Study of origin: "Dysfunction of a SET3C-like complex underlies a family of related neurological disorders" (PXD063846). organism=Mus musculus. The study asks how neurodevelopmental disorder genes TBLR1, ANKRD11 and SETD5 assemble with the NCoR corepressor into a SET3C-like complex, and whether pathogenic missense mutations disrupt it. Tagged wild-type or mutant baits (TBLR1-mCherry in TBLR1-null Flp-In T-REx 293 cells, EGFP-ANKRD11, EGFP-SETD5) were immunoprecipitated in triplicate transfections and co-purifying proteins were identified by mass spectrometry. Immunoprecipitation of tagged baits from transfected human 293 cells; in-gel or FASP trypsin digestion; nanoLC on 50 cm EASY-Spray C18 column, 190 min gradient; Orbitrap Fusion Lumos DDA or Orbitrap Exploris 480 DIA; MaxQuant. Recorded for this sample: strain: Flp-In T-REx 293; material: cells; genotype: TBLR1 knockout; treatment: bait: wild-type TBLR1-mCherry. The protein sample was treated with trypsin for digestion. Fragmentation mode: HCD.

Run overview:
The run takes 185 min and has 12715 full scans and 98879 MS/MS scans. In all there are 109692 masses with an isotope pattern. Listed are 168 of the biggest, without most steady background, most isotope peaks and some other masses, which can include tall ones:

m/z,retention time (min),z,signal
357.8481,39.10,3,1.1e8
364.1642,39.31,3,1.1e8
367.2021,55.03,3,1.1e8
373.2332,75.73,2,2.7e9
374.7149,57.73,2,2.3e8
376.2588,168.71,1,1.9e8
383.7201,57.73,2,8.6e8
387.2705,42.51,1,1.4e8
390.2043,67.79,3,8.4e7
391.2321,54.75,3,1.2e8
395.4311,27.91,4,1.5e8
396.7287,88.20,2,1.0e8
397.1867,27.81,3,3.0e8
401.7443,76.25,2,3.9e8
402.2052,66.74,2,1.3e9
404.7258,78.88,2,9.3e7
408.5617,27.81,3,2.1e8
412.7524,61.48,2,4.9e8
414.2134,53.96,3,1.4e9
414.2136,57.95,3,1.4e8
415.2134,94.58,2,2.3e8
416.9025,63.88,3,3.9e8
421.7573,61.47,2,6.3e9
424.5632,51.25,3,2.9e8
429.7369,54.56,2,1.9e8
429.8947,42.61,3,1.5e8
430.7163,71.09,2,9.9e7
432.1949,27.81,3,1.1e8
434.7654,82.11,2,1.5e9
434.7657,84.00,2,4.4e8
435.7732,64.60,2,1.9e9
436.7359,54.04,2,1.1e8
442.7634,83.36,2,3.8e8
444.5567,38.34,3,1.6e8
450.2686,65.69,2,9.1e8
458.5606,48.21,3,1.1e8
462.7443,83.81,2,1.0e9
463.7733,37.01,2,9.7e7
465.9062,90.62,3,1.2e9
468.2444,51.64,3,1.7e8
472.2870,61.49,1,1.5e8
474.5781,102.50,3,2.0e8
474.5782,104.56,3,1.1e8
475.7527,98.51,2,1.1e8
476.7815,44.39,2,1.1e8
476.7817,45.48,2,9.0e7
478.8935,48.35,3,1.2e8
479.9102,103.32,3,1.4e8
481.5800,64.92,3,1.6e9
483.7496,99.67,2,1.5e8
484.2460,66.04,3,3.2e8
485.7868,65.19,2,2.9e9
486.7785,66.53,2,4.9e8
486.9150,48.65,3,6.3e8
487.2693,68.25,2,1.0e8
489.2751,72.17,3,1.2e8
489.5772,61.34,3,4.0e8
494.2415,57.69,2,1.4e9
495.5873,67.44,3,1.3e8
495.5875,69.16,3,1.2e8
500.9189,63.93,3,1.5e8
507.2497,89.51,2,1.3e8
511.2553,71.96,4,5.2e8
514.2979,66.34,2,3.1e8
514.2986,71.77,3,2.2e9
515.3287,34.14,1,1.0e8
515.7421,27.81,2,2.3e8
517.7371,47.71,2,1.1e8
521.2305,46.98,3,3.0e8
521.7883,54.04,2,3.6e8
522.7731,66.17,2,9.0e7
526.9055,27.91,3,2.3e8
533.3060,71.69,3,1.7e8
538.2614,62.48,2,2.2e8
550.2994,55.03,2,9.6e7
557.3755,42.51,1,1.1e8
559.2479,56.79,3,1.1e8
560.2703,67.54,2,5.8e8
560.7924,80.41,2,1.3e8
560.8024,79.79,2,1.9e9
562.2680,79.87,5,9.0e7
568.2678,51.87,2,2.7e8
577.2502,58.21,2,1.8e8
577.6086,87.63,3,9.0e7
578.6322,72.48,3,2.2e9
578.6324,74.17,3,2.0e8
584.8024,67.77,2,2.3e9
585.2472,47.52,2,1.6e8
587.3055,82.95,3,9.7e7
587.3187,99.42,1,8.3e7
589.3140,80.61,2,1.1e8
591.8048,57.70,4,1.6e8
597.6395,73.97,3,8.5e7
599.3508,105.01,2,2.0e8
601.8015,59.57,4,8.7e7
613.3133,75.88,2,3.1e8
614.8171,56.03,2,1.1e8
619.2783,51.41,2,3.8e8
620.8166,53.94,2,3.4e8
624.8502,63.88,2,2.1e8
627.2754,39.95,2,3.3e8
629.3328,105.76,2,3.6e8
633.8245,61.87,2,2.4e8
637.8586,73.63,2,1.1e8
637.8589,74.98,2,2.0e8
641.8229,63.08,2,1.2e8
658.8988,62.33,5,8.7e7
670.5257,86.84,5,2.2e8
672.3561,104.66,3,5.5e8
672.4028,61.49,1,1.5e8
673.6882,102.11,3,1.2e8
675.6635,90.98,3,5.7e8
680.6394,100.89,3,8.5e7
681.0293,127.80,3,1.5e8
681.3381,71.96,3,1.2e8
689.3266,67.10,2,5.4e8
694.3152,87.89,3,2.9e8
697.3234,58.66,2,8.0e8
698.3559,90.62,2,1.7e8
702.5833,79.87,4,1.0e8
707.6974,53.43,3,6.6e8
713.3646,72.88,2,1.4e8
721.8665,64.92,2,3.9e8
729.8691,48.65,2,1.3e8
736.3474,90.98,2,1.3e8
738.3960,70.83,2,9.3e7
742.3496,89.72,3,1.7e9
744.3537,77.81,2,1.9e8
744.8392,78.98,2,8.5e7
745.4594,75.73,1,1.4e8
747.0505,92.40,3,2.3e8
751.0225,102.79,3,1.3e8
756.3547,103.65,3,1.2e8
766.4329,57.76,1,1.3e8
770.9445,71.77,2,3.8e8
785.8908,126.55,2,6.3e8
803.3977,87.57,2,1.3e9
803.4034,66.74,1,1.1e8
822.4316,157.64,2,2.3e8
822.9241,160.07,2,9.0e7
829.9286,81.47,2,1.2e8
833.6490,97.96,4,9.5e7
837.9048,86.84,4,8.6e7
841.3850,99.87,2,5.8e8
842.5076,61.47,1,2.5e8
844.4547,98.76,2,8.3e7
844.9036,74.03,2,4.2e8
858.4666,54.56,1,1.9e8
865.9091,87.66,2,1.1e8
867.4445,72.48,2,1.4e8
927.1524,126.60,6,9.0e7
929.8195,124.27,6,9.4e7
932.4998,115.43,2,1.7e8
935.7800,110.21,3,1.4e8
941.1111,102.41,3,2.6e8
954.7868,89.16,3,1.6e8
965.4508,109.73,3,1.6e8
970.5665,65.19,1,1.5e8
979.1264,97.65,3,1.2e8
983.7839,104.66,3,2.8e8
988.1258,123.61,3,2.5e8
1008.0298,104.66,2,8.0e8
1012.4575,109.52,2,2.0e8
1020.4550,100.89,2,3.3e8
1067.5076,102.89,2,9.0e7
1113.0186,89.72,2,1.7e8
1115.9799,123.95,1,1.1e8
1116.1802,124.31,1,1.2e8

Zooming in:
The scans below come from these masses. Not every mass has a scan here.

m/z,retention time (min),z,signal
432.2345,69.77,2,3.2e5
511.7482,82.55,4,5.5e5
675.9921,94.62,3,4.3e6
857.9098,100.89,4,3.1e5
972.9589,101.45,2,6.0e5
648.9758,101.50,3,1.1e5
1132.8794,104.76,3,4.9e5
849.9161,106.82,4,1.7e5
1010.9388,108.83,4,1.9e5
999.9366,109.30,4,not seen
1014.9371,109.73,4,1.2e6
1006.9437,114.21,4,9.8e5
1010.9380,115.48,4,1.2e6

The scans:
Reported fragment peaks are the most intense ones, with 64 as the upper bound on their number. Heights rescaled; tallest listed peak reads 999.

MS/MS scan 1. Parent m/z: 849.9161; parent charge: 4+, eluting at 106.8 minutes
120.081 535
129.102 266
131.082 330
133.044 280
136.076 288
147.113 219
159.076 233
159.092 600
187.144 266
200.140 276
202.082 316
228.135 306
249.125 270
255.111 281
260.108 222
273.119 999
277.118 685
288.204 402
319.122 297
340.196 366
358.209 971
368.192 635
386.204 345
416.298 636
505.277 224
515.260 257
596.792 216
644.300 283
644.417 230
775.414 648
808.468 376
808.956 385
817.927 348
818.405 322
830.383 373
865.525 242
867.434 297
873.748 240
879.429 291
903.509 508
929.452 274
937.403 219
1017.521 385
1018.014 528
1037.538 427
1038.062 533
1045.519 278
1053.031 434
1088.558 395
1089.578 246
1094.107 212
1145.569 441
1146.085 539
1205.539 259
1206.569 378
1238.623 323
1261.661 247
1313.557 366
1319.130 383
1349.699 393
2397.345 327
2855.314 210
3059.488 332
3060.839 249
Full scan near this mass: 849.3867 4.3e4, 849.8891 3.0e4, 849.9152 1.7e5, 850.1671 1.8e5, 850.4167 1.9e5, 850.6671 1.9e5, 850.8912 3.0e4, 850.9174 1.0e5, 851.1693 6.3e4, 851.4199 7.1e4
First choice: GTGGIFEVC(cam)WNAAGDKVGASASDGSVC(cam)VLDLRK, 99%
Explained peaks:
- 147.113: y1
- 416.298: y3
- 644.417: y5
- 903.509: y7
- 1261.661: y11
- 867.434: y17^2
- 1017.521: y20^2
- 1053.031: y21^2
- 1088.558: y22^2
- 1145.569: y23^2
- 1238.623: y24^2
- 879.429: y25^3
- 159.076: b2
- 273.119: b4
- 386.204: b5
- 129.102: y1-H2O
- 200.140: y3-NH3^2
- 255.111: b4-H2O
- 368.192: b5-H2O
- 515.260: b6-H2O
- 644.300: b7-H2O
- 131.082: a2
- 358.209: a5
- 228.135: internal GGI
- 249.125: internal FE-CO
- 260.108: internal VC(cam)
- 277.118: internal FE
- 120.081: immonium F
- 133.044: immonium C(cam)
- 159.092: immonium W

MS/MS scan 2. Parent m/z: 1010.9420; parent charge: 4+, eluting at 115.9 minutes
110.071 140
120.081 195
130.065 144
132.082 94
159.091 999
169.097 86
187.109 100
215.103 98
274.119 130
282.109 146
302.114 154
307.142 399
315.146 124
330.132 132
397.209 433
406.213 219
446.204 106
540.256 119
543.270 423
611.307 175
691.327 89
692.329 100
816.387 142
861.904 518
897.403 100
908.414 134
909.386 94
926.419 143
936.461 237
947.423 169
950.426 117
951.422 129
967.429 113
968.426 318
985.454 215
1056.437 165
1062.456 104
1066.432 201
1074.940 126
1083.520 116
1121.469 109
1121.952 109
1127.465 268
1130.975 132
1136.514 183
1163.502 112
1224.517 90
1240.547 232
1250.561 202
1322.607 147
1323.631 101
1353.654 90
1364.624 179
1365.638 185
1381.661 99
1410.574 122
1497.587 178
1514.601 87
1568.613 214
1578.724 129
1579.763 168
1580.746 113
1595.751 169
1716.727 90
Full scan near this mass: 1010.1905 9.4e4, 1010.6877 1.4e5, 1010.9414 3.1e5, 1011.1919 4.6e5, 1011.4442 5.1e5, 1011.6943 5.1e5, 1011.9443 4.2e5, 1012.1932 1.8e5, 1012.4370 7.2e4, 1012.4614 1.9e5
First choice: no confident match

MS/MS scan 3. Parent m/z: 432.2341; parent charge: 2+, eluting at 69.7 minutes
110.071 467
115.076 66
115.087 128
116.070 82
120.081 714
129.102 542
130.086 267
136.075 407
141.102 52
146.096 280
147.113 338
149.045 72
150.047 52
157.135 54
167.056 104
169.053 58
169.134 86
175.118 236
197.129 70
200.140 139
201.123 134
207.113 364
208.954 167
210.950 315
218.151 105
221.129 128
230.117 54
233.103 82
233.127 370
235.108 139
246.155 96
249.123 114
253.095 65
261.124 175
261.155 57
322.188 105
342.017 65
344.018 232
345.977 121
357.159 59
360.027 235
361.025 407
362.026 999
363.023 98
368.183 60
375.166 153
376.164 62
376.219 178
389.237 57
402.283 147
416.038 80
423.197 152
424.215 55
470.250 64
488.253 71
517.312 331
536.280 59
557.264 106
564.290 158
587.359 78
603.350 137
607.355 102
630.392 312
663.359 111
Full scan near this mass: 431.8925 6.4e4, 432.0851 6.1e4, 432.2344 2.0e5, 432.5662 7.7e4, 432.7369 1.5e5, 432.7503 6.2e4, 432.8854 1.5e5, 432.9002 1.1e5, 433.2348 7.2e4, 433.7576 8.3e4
First choice: (+26)-FSNISAAK, 85%
Explained peaks:
- 147.113: y1
- 218.151: y2
- 376.219: y4
- 603.350: y6
- 261.124: b2
- 375.166: b3
- 488.253: b4
- 129.102: y1-H2O
- 130.086: y1-NH3
- 200.140: y2-H2O
- 201.123: y2-NH3
- 357.159: b3-H2O
- 557.264: b5-H2O
- 146.096: a1
- 233.127: a2
- 120.081: immonium F

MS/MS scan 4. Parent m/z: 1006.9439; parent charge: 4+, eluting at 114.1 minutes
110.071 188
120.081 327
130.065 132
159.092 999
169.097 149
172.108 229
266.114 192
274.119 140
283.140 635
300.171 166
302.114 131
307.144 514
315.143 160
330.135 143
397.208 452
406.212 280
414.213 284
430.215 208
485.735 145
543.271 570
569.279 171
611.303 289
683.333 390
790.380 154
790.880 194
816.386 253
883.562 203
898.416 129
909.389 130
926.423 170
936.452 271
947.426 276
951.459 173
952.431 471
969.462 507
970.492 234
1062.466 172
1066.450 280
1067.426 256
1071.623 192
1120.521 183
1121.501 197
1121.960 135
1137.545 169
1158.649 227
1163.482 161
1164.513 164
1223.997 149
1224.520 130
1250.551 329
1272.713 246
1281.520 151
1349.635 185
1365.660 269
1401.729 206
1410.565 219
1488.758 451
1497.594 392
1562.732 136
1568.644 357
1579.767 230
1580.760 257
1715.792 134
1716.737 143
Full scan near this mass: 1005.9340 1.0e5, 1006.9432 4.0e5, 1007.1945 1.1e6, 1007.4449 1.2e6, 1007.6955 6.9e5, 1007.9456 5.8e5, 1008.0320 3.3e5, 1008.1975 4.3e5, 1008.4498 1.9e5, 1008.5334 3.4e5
First choice: (+26)-QQFPFHSAPALDVDWQSNNTFASC(cam)STDMC(cam)IHVC(cam)K, 85%
Explained peaks:
- 307.144: y2
- 406.212: y3
- 543.271: y4
- 816.386: y6
- 947.426: y7
- 1062.466: y8
- 1410.565: y11
- 1497.594: y12
- 1568.644: y13
- 1066.450: y18^2
- 283.140: b2
- 898.416: b7
- 969.462: b8
- 1137.545: b10
- 569.279: b10^2
- 1365.660: b12
- 683.333: b12^2
- 1579.767: b14
- 790.380: b14^2
- 1121.960: y19-NH3^2
- 266.114: b2-NH3
- 951.459: b8-H2O
- 952.431: b8-NH3
- 1120.521: b10-NH3
- 1562.732: b14-NH3
- 169.097: internal AP
- 274.119: internal DW-CO
- 302.114: internal DW
- 315.143: internal WQ
- 397.208: internal PALD
- 611.303: internal PALDVD
- 110.071: immonium H
- 120.081: immonium F
- 159.092: immonium W
- 790.880: b14^2 13C
- 1580.760: b14 13C

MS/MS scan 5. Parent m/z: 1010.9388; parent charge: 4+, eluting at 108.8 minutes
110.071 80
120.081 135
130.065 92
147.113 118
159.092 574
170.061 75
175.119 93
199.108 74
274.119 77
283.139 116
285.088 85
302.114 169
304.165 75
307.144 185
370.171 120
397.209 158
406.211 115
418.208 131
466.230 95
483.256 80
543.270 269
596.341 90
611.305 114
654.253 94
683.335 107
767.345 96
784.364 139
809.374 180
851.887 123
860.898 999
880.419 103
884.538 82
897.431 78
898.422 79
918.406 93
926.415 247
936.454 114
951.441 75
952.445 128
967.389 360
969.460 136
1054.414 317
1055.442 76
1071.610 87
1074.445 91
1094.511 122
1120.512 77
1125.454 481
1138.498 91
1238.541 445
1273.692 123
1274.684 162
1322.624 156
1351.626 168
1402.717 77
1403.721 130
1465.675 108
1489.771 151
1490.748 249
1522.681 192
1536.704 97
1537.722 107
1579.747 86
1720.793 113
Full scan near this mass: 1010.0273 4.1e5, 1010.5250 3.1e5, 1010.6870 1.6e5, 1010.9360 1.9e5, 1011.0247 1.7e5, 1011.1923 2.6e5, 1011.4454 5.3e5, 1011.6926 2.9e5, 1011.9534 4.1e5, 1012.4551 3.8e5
First choice: (+26)-QQFPFHSAPALDVDWQSNNTFASC(cam)STDM(ox)C(cam)IHVC(cam)K, 35%
Explained peaks:
- 147.113: y1
- 307.144: y2
- 406.211: y3
- 543.270: y4
- 1074.445: y18^2
- 283.139: b2
- 898.422: b7
- 969.460: b8
- 683.335: b12^2
- 1579.747: b14
- 880.419: b7-H2O
- 951.441: b8-H2O
- 1120.512: b10-NH3
- 397.209: internal PALD
- 611.305: internal PALDVD
- 110.071: immonium H
- 120.081: immonium F
- 159.092: immonium W

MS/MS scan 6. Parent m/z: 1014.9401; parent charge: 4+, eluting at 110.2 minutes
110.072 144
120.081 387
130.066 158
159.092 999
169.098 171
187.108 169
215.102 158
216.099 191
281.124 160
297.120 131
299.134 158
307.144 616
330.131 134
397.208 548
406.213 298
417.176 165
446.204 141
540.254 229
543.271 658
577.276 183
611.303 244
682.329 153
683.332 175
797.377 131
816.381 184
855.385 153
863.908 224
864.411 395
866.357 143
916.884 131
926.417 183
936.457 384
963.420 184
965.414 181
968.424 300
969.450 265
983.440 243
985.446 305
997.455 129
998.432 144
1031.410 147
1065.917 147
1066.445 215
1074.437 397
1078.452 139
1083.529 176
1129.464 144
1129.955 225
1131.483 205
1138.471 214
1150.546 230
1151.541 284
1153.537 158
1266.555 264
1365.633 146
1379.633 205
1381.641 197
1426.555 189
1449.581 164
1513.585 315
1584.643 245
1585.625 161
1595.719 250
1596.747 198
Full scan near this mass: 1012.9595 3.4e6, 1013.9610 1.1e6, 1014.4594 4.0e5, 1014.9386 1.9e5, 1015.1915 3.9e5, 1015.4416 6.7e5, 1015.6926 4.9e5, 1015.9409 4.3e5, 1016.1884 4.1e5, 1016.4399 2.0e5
Compared with scan 4, the neutral mass is about 31.98 Da heavier. The peaks in common include scan 4's y2, y3, y4 and y6.
First choice: (ac)-QQFPFHSAPALDVDWQSNNTFASC(cam)STDM(ox)C(cam)IHVC(cam)K, 85%
Explained peaks:
- 307.144: y2
- 406.213: y3
- 543.271: y4
- 816.381: y6
- 963.420: y7
- 1078.452: y8
- 1426.555: y11
- 1513.585: y12
- 1584.643: y13
- 866.357: y14^2
- 916.884: y15^2
- 1074.437: y18^2
- 1138.471: y19^2
- 299.134: b2
- 446.204: b3
- 985.446: b8
- 1153.537: b10
- 577.276: b10^2
- 1381.641: b12
- 1595.719: b14
- 1065.917: y18-NH3^2
- 1129.464: y19-H2O^2
- 1129.955: y19-NH3^2
- 281.124: b2-H2O
- 968.424: b8-NH3
- 682.329: b12-H2O^2
- 169.098: internal AP
- 187.108: internal DV-CO
- 215.102: internal DV
- 216.099: internal QS
- 330.131: internal DVD
- 397.208: internal PALD
- 417.176: internal SNNT
- 540.254: internal PFHSA
- 611.303: internal PALDVD
- 110.072: immonium H
- 120.081: immonium F
- 159.092: immonium W

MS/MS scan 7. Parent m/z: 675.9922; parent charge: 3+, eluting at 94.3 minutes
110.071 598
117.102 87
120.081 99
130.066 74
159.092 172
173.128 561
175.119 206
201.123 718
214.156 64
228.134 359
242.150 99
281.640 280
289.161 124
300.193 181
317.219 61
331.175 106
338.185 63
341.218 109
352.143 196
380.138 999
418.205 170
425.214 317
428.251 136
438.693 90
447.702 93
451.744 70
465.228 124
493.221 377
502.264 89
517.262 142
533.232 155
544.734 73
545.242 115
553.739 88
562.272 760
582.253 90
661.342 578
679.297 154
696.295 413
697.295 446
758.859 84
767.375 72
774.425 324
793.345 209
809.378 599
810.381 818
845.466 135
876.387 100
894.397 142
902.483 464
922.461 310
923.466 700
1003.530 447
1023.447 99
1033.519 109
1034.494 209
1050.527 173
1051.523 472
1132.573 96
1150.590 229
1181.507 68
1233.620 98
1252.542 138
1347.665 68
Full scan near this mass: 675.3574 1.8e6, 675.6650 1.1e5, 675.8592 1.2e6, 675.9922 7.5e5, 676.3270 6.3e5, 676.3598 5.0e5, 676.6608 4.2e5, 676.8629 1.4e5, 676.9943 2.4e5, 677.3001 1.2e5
First choice: C(cam)VHIWNTQS(-h2o)GSLVHSYR, 30% / C(cam)VHIWNTQSGS(-h2o)LVHSYR, 30% / C(cam)VHIWNT(-h2o)QSGSLVHSYR, 25%
The site of the modification is ambiguous.
Explained peaks, assuming the first:
- 175.119: y1
- 338.185: y2
- 425.214: y3
- 562.272: y4
- 281.640: y4^2
- 661.342: y5
- 331.175: y5^2
- 774.425: y6
- 1252.542: b11
- 545.242: y4-NH3
- 793.345: b6-NH3
- 894.397: b7-NH3
- 447.702: b7-NH3^2
- 300.193: internal SLV
- 110.071: immonium H
- 159.092: immonium W

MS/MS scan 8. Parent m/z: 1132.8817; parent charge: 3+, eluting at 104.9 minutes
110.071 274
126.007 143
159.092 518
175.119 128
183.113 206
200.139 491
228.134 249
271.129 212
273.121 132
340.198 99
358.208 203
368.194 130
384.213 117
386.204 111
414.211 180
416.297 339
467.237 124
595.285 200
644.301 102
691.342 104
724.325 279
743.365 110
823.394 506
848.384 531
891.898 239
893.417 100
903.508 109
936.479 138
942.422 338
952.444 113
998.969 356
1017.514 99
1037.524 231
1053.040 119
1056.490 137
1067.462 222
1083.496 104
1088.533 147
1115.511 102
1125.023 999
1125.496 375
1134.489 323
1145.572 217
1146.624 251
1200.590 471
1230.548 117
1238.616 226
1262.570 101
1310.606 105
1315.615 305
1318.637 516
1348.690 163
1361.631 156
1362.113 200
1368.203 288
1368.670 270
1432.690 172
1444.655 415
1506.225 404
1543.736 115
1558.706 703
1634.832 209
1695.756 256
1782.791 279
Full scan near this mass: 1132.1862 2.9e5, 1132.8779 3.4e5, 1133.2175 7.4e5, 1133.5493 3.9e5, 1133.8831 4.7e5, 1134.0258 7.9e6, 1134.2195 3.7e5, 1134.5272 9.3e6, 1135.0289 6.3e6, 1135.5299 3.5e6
The same neutral mass as scan 1, in a different charge state, but 2 min earlier. Shared peaks include scan 1's b4, b5, y3, y7, y20^2, y21^2, y23^2 and y24^2.
First choice: GTGGIFEVC(cam)WNAAGDKVGASASDGSVC(cam)VLDLRK, 90%
Explained peaks:
- 416.297: y3
- 903.508: y7
- 1146.624: y10
- 1348.690: y12
- 1634.832: y16
- 1017.514: y20^2
- 1053.040: y21^2
- 1145.572: y23^2
- 1238.616: y24^2
- 1318.637: y25^2
- 1432.690: y27^2
- 1506.225: y28^2
- 273.121: b4
- 386.204: b5
- 200.139: y3-NH3^2
- 368.194: b5-H2O
- 644.301: b7-H2O
- 743.365: b8-H2O
- 358.208: a5
- 228.134: internal GGI
- 159.092: immonium W

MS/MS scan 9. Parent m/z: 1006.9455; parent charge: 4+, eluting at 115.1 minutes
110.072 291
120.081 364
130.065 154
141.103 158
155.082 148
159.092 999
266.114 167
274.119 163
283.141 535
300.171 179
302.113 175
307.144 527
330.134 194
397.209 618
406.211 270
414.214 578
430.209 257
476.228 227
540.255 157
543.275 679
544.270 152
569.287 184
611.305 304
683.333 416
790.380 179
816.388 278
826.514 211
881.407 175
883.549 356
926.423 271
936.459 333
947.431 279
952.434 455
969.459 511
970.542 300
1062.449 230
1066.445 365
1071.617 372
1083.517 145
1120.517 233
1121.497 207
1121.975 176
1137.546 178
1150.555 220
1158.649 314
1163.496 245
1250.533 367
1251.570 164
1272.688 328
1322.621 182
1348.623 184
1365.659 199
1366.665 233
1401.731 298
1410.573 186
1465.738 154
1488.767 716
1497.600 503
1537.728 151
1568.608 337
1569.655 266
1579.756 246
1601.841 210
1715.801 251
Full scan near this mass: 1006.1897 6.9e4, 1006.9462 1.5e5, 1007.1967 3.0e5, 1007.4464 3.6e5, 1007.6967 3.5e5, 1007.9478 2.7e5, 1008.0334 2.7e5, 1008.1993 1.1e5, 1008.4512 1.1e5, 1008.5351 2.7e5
Same precursor as scan 4. The peaks in common include that scan's y3, y4, y6, y7, y8, y11, y12 and y18^2.
First choice: (+26)-QQFPFHSAPALDVDWQSNNTFASC(cam)STDMC(cam)IHVC(cam)K, 85%
Explained peaks:
- 307.144: y2
- 406.211: y3
- 543.275: y4
- 816.388: y6
- 947.431: y7
- 1062.449: y8
- 1163.496: y9
- 1250.533: y10
- 1410.573: y11
- 1497.600: y12
- 1066.445: y18^2
- 155.082: b1
- 283.141: b2
- 430.209: b3
- 969.459: b8
- 1137.546: b10
- 569.287: b10^2
- 1365.659: b12
- 683.333: b12^2
- 1579.756: b14
- 790.380: b14^2
- 266.114: b2-NH3
- 881.407: b7-NH3
- 952.434: b8-NH3
- 476.228: b8-H2O^2
- 1120.517: b10-NH3
- 1348.623: b12-NH3
- 274.119: internal DW-CO
- 302.113: internal DW
- 397.209: internal PALD
- 540.255: internal PFHSA
- 611.305: internal PALDVD
- 110.072: immonium H
- 120.081: immonium F
- 159.092: immonium W
- 1366.665: b12 13C

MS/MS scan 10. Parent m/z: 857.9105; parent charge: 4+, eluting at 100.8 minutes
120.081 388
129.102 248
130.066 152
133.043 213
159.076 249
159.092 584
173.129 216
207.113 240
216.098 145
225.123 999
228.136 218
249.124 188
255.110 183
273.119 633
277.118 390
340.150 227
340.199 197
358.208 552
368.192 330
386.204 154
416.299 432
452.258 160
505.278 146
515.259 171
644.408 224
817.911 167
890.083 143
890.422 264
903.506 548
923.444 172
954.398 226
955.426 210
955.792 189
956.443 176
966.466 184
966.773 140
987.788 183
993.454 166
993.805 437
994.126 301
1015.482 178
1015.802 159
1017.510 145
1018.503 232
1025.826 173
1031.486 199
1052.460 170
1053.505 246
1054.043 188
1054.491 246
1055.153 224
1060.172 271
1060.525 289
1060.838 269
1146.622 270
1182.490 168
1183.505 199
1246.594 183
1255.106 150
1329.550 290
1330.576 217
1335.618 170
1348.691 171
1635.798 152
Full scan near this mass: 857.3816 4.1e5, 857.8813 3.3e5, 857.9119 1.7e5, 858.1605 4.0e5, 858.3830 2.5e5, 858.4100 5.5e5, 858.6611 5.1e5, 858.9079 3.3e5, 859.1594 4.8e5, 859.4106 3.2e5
First choice: GTGGIFEVC(cam)W(diox)NAAGDKVGASASDGSVC(cam)VLDLRK, 35%
Explained peaks:
- 416.299: y3
- 644.408: y5
- 903.506: y7
- 452.258: y7^2
- 1146.622: y10
- 1348.691: y12
- 817.911: y16^2
- 1017.510: y20^2
- 890.083: y25^3
- 1635.798: y31^2
- 159.076: b2
- 216.098: b3
- 273.119: b4
- 386.204: b5
- 129.102: y1-H2O
- 255.110: b4-H2O
- 368.192: b5-H2O
- 515.259: b6-H2O
- 358.208: a5
- 228.136: internal GGI
- 120.081: immonium F
- 133.043: immonium C(cam)
- 159.092: immonium W
- 890.422: y25^3 13C

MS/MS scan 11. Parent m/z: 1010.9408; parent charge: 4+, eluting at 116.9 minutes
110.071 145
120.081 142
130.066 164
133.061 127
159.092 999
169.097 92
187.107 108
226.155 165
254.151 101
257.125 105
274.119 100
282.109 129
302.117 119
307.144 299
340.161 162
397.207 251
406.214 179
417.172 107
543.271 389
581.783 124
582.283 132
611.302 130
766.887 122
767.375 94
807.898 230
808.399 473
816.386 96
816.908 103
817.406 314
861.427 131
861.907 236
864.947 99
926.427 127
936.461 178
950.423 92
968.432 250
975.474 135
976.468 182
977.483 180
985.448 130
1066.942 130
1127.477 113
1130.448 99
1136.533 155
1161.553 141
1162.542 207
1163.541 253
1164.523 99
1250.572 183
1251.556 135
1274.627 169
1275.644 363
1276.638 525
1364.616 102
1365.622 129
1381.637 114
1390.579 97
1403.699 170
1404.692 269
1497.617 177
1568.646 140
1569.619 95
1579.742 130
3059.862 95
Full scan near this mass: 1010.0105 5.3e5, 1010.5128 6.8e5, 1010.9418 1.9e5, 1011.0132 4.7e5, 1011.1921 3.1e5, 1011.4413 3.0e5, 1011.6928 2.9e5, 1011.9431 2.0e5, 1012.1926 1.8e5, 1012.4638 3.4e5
First choice: not identified

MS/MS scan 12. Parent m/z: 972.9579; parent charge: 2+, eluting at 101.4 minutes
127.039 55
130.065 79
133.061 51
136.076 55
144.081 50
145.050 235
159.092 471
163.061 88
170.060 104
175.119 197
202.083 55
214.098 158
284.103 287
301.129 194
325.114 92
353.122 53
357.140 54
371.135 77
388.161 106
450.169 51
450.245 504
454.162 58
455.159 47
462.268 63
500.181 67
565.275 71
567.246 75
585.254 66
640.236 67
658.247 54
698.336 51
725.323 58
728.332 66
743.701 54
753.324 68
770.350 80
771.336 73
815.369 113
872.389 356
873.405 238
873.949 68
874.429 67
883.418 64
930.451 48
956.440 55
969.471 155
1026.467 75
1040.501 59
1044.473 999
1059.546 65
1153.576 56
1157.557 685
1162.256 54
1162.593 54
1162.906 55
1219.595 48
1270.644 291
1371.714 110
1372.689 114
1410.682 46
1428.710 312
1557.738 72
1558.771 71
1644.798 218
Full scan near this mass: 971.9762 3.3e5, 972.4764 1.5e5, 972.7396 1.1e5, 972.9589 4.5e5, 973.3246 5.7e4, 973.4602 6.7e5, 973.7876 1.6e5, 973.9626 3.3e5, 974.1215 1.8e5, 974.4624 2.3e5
First choice: WNSEGTLLATGSYDGFAR, 99%
Explained peaks:
- 175.119: y1
- 450.245: y4
- 565.275: y5
- 728.332: y6
- 815.369: y7
- 872.389: y8
- 1044.473: y10
- 1157.557: y11
- 1270.644: y12
- 1428.710: y14
- 1644.798: y16
- 301.129: b2
- 388.161: b3
- 1026.467: y10-H2O
- 284.103: b2-NH3
- 371.135: b3-NH3
- 500.181: b4-NH3
- 658.247: b6-NH3
- 770.350: b7-H2O
- 771.336: b7-NH3
- 202.083: internal NS
- 136.076: immonium Y
- 159.092: immonium W

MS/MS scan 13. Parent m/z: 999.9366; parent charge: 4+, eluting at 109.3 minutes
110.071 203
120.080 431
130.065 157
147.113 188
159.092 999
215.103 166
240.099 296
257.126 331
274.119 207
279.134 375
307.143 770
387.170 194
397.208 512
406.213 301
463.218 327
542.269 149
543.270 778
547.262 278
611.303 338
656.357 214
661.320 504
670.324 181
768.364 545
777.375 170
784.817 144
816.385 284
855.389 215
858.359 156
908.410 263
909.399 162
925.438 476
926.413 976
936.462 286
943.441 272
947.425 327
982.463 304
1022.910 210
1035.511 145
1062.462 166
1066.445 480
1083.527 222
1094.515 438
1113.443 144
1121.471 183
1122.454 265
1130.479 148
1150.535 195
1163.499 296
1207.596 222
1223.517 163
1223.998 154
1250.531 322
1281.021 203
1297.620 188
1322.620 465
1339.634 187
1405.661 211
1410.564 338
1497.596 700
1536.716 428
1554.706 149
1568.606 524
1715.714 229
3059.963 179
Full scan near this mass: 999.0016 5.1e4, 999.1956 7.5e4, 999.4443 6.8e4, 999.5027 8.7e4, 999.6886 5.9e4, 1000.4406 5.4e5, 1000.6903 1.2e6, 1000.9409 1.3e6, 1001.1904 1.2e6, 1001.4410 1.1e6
First choice: unknown

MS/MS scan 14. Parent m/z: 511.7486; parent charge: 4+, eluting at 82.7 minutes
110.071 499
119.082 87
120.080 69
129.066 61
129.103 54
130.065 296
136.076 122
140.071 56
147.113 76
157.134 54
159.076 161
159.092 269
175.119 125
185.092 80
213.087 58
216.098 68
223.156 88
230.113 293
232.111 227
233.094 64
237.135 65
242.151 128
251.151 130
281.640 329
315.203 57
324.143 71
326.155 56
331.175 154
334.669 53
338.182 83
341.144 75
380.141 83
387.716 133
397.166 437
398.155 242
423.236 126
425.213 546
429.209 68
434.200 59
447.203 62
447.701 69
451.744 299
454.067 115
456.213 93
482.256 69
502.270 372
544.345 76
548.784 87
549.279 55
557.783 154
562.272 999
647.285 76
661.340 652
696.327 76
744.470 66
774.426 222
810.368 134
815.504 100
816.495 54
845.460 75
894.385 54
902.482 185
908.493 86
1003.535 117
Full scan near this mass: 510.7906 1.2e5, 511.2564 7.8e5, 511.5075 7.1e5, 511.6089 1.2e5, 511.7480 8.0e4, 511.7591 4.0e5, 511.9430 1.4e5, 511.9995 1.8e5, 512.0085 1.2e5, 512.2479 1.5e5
First choice: C(cam)VHIWNTQSGSLVHSYR, 99%
Explained peaks:
- 175.119: y1
- 338.182: y2
- 425.213: y3
- 562.272: y4
- 281.640: y4^2
- 661.340: y5
- 331.175: y5^2
- 774.426: y6
- 387.716: y6^2
- 397.166: b3
- 696.327: b5
- 810.368: b6
- 456.213: b7^2
- 894.385: b7-NH3
- 447.203: b7-H2O^2
- 447.701: b7-NH3^2
- 232.111: a2
- 216.098: internal NT
- 223.156: internal HI-CO
- 230.113: internal TQ
- 237.135: internal VH
- 251.151: internal HI
- 110.071: immonium H
- 136.076: immonium Y
- 159.092: immonium W

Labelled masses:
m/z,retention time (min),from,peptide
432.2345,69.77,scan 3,(+26)-FSNISAAK
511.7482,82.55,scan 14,C(cam)VHIWNTQSGSLVHSYR
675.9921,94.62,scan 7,C(cam)VHIWNTQS(-h2o)GSLVHSYR (site uncertain)
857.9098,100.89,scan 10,GTGGIFEVC(cam)W(diox)NAAGDKVGASASDGSVC(cam)VLDLRK (only a guess)
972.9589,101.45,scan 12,WNSEGTLLATGSYDGFAR
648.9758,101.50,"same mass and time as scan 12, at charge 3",WNSEGTLLATGSYDGFAR
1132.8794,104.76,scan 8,GTGGIFEVC(cam)WNAAGDKVGASASDGSVC(cam)VLDLRK
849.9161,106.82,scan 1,GTGGIFEVC(cam)WNAAGDKVGASASDGSVC(cam)VLDLRK
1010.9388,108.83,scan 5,(+26)-QQFPFHSAPALDVDWQSNNTFASC(cam)STDM(ox)C(cam)IHVC(cam)K (only a guess)
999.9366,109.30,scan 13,unlabelled
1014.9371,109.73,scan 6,(ac)-QQFPFHSAPALDVDWQSNNTFASC(cam)STDM(ox)C(cam)IHVC(cam)K
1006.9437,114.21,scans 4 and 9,(+26)-QQFPFHSAPALDVDWQSNNTFASC(cam)STDMC(cam)IHVC(cam)K
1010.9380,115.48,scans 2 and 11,unlabelled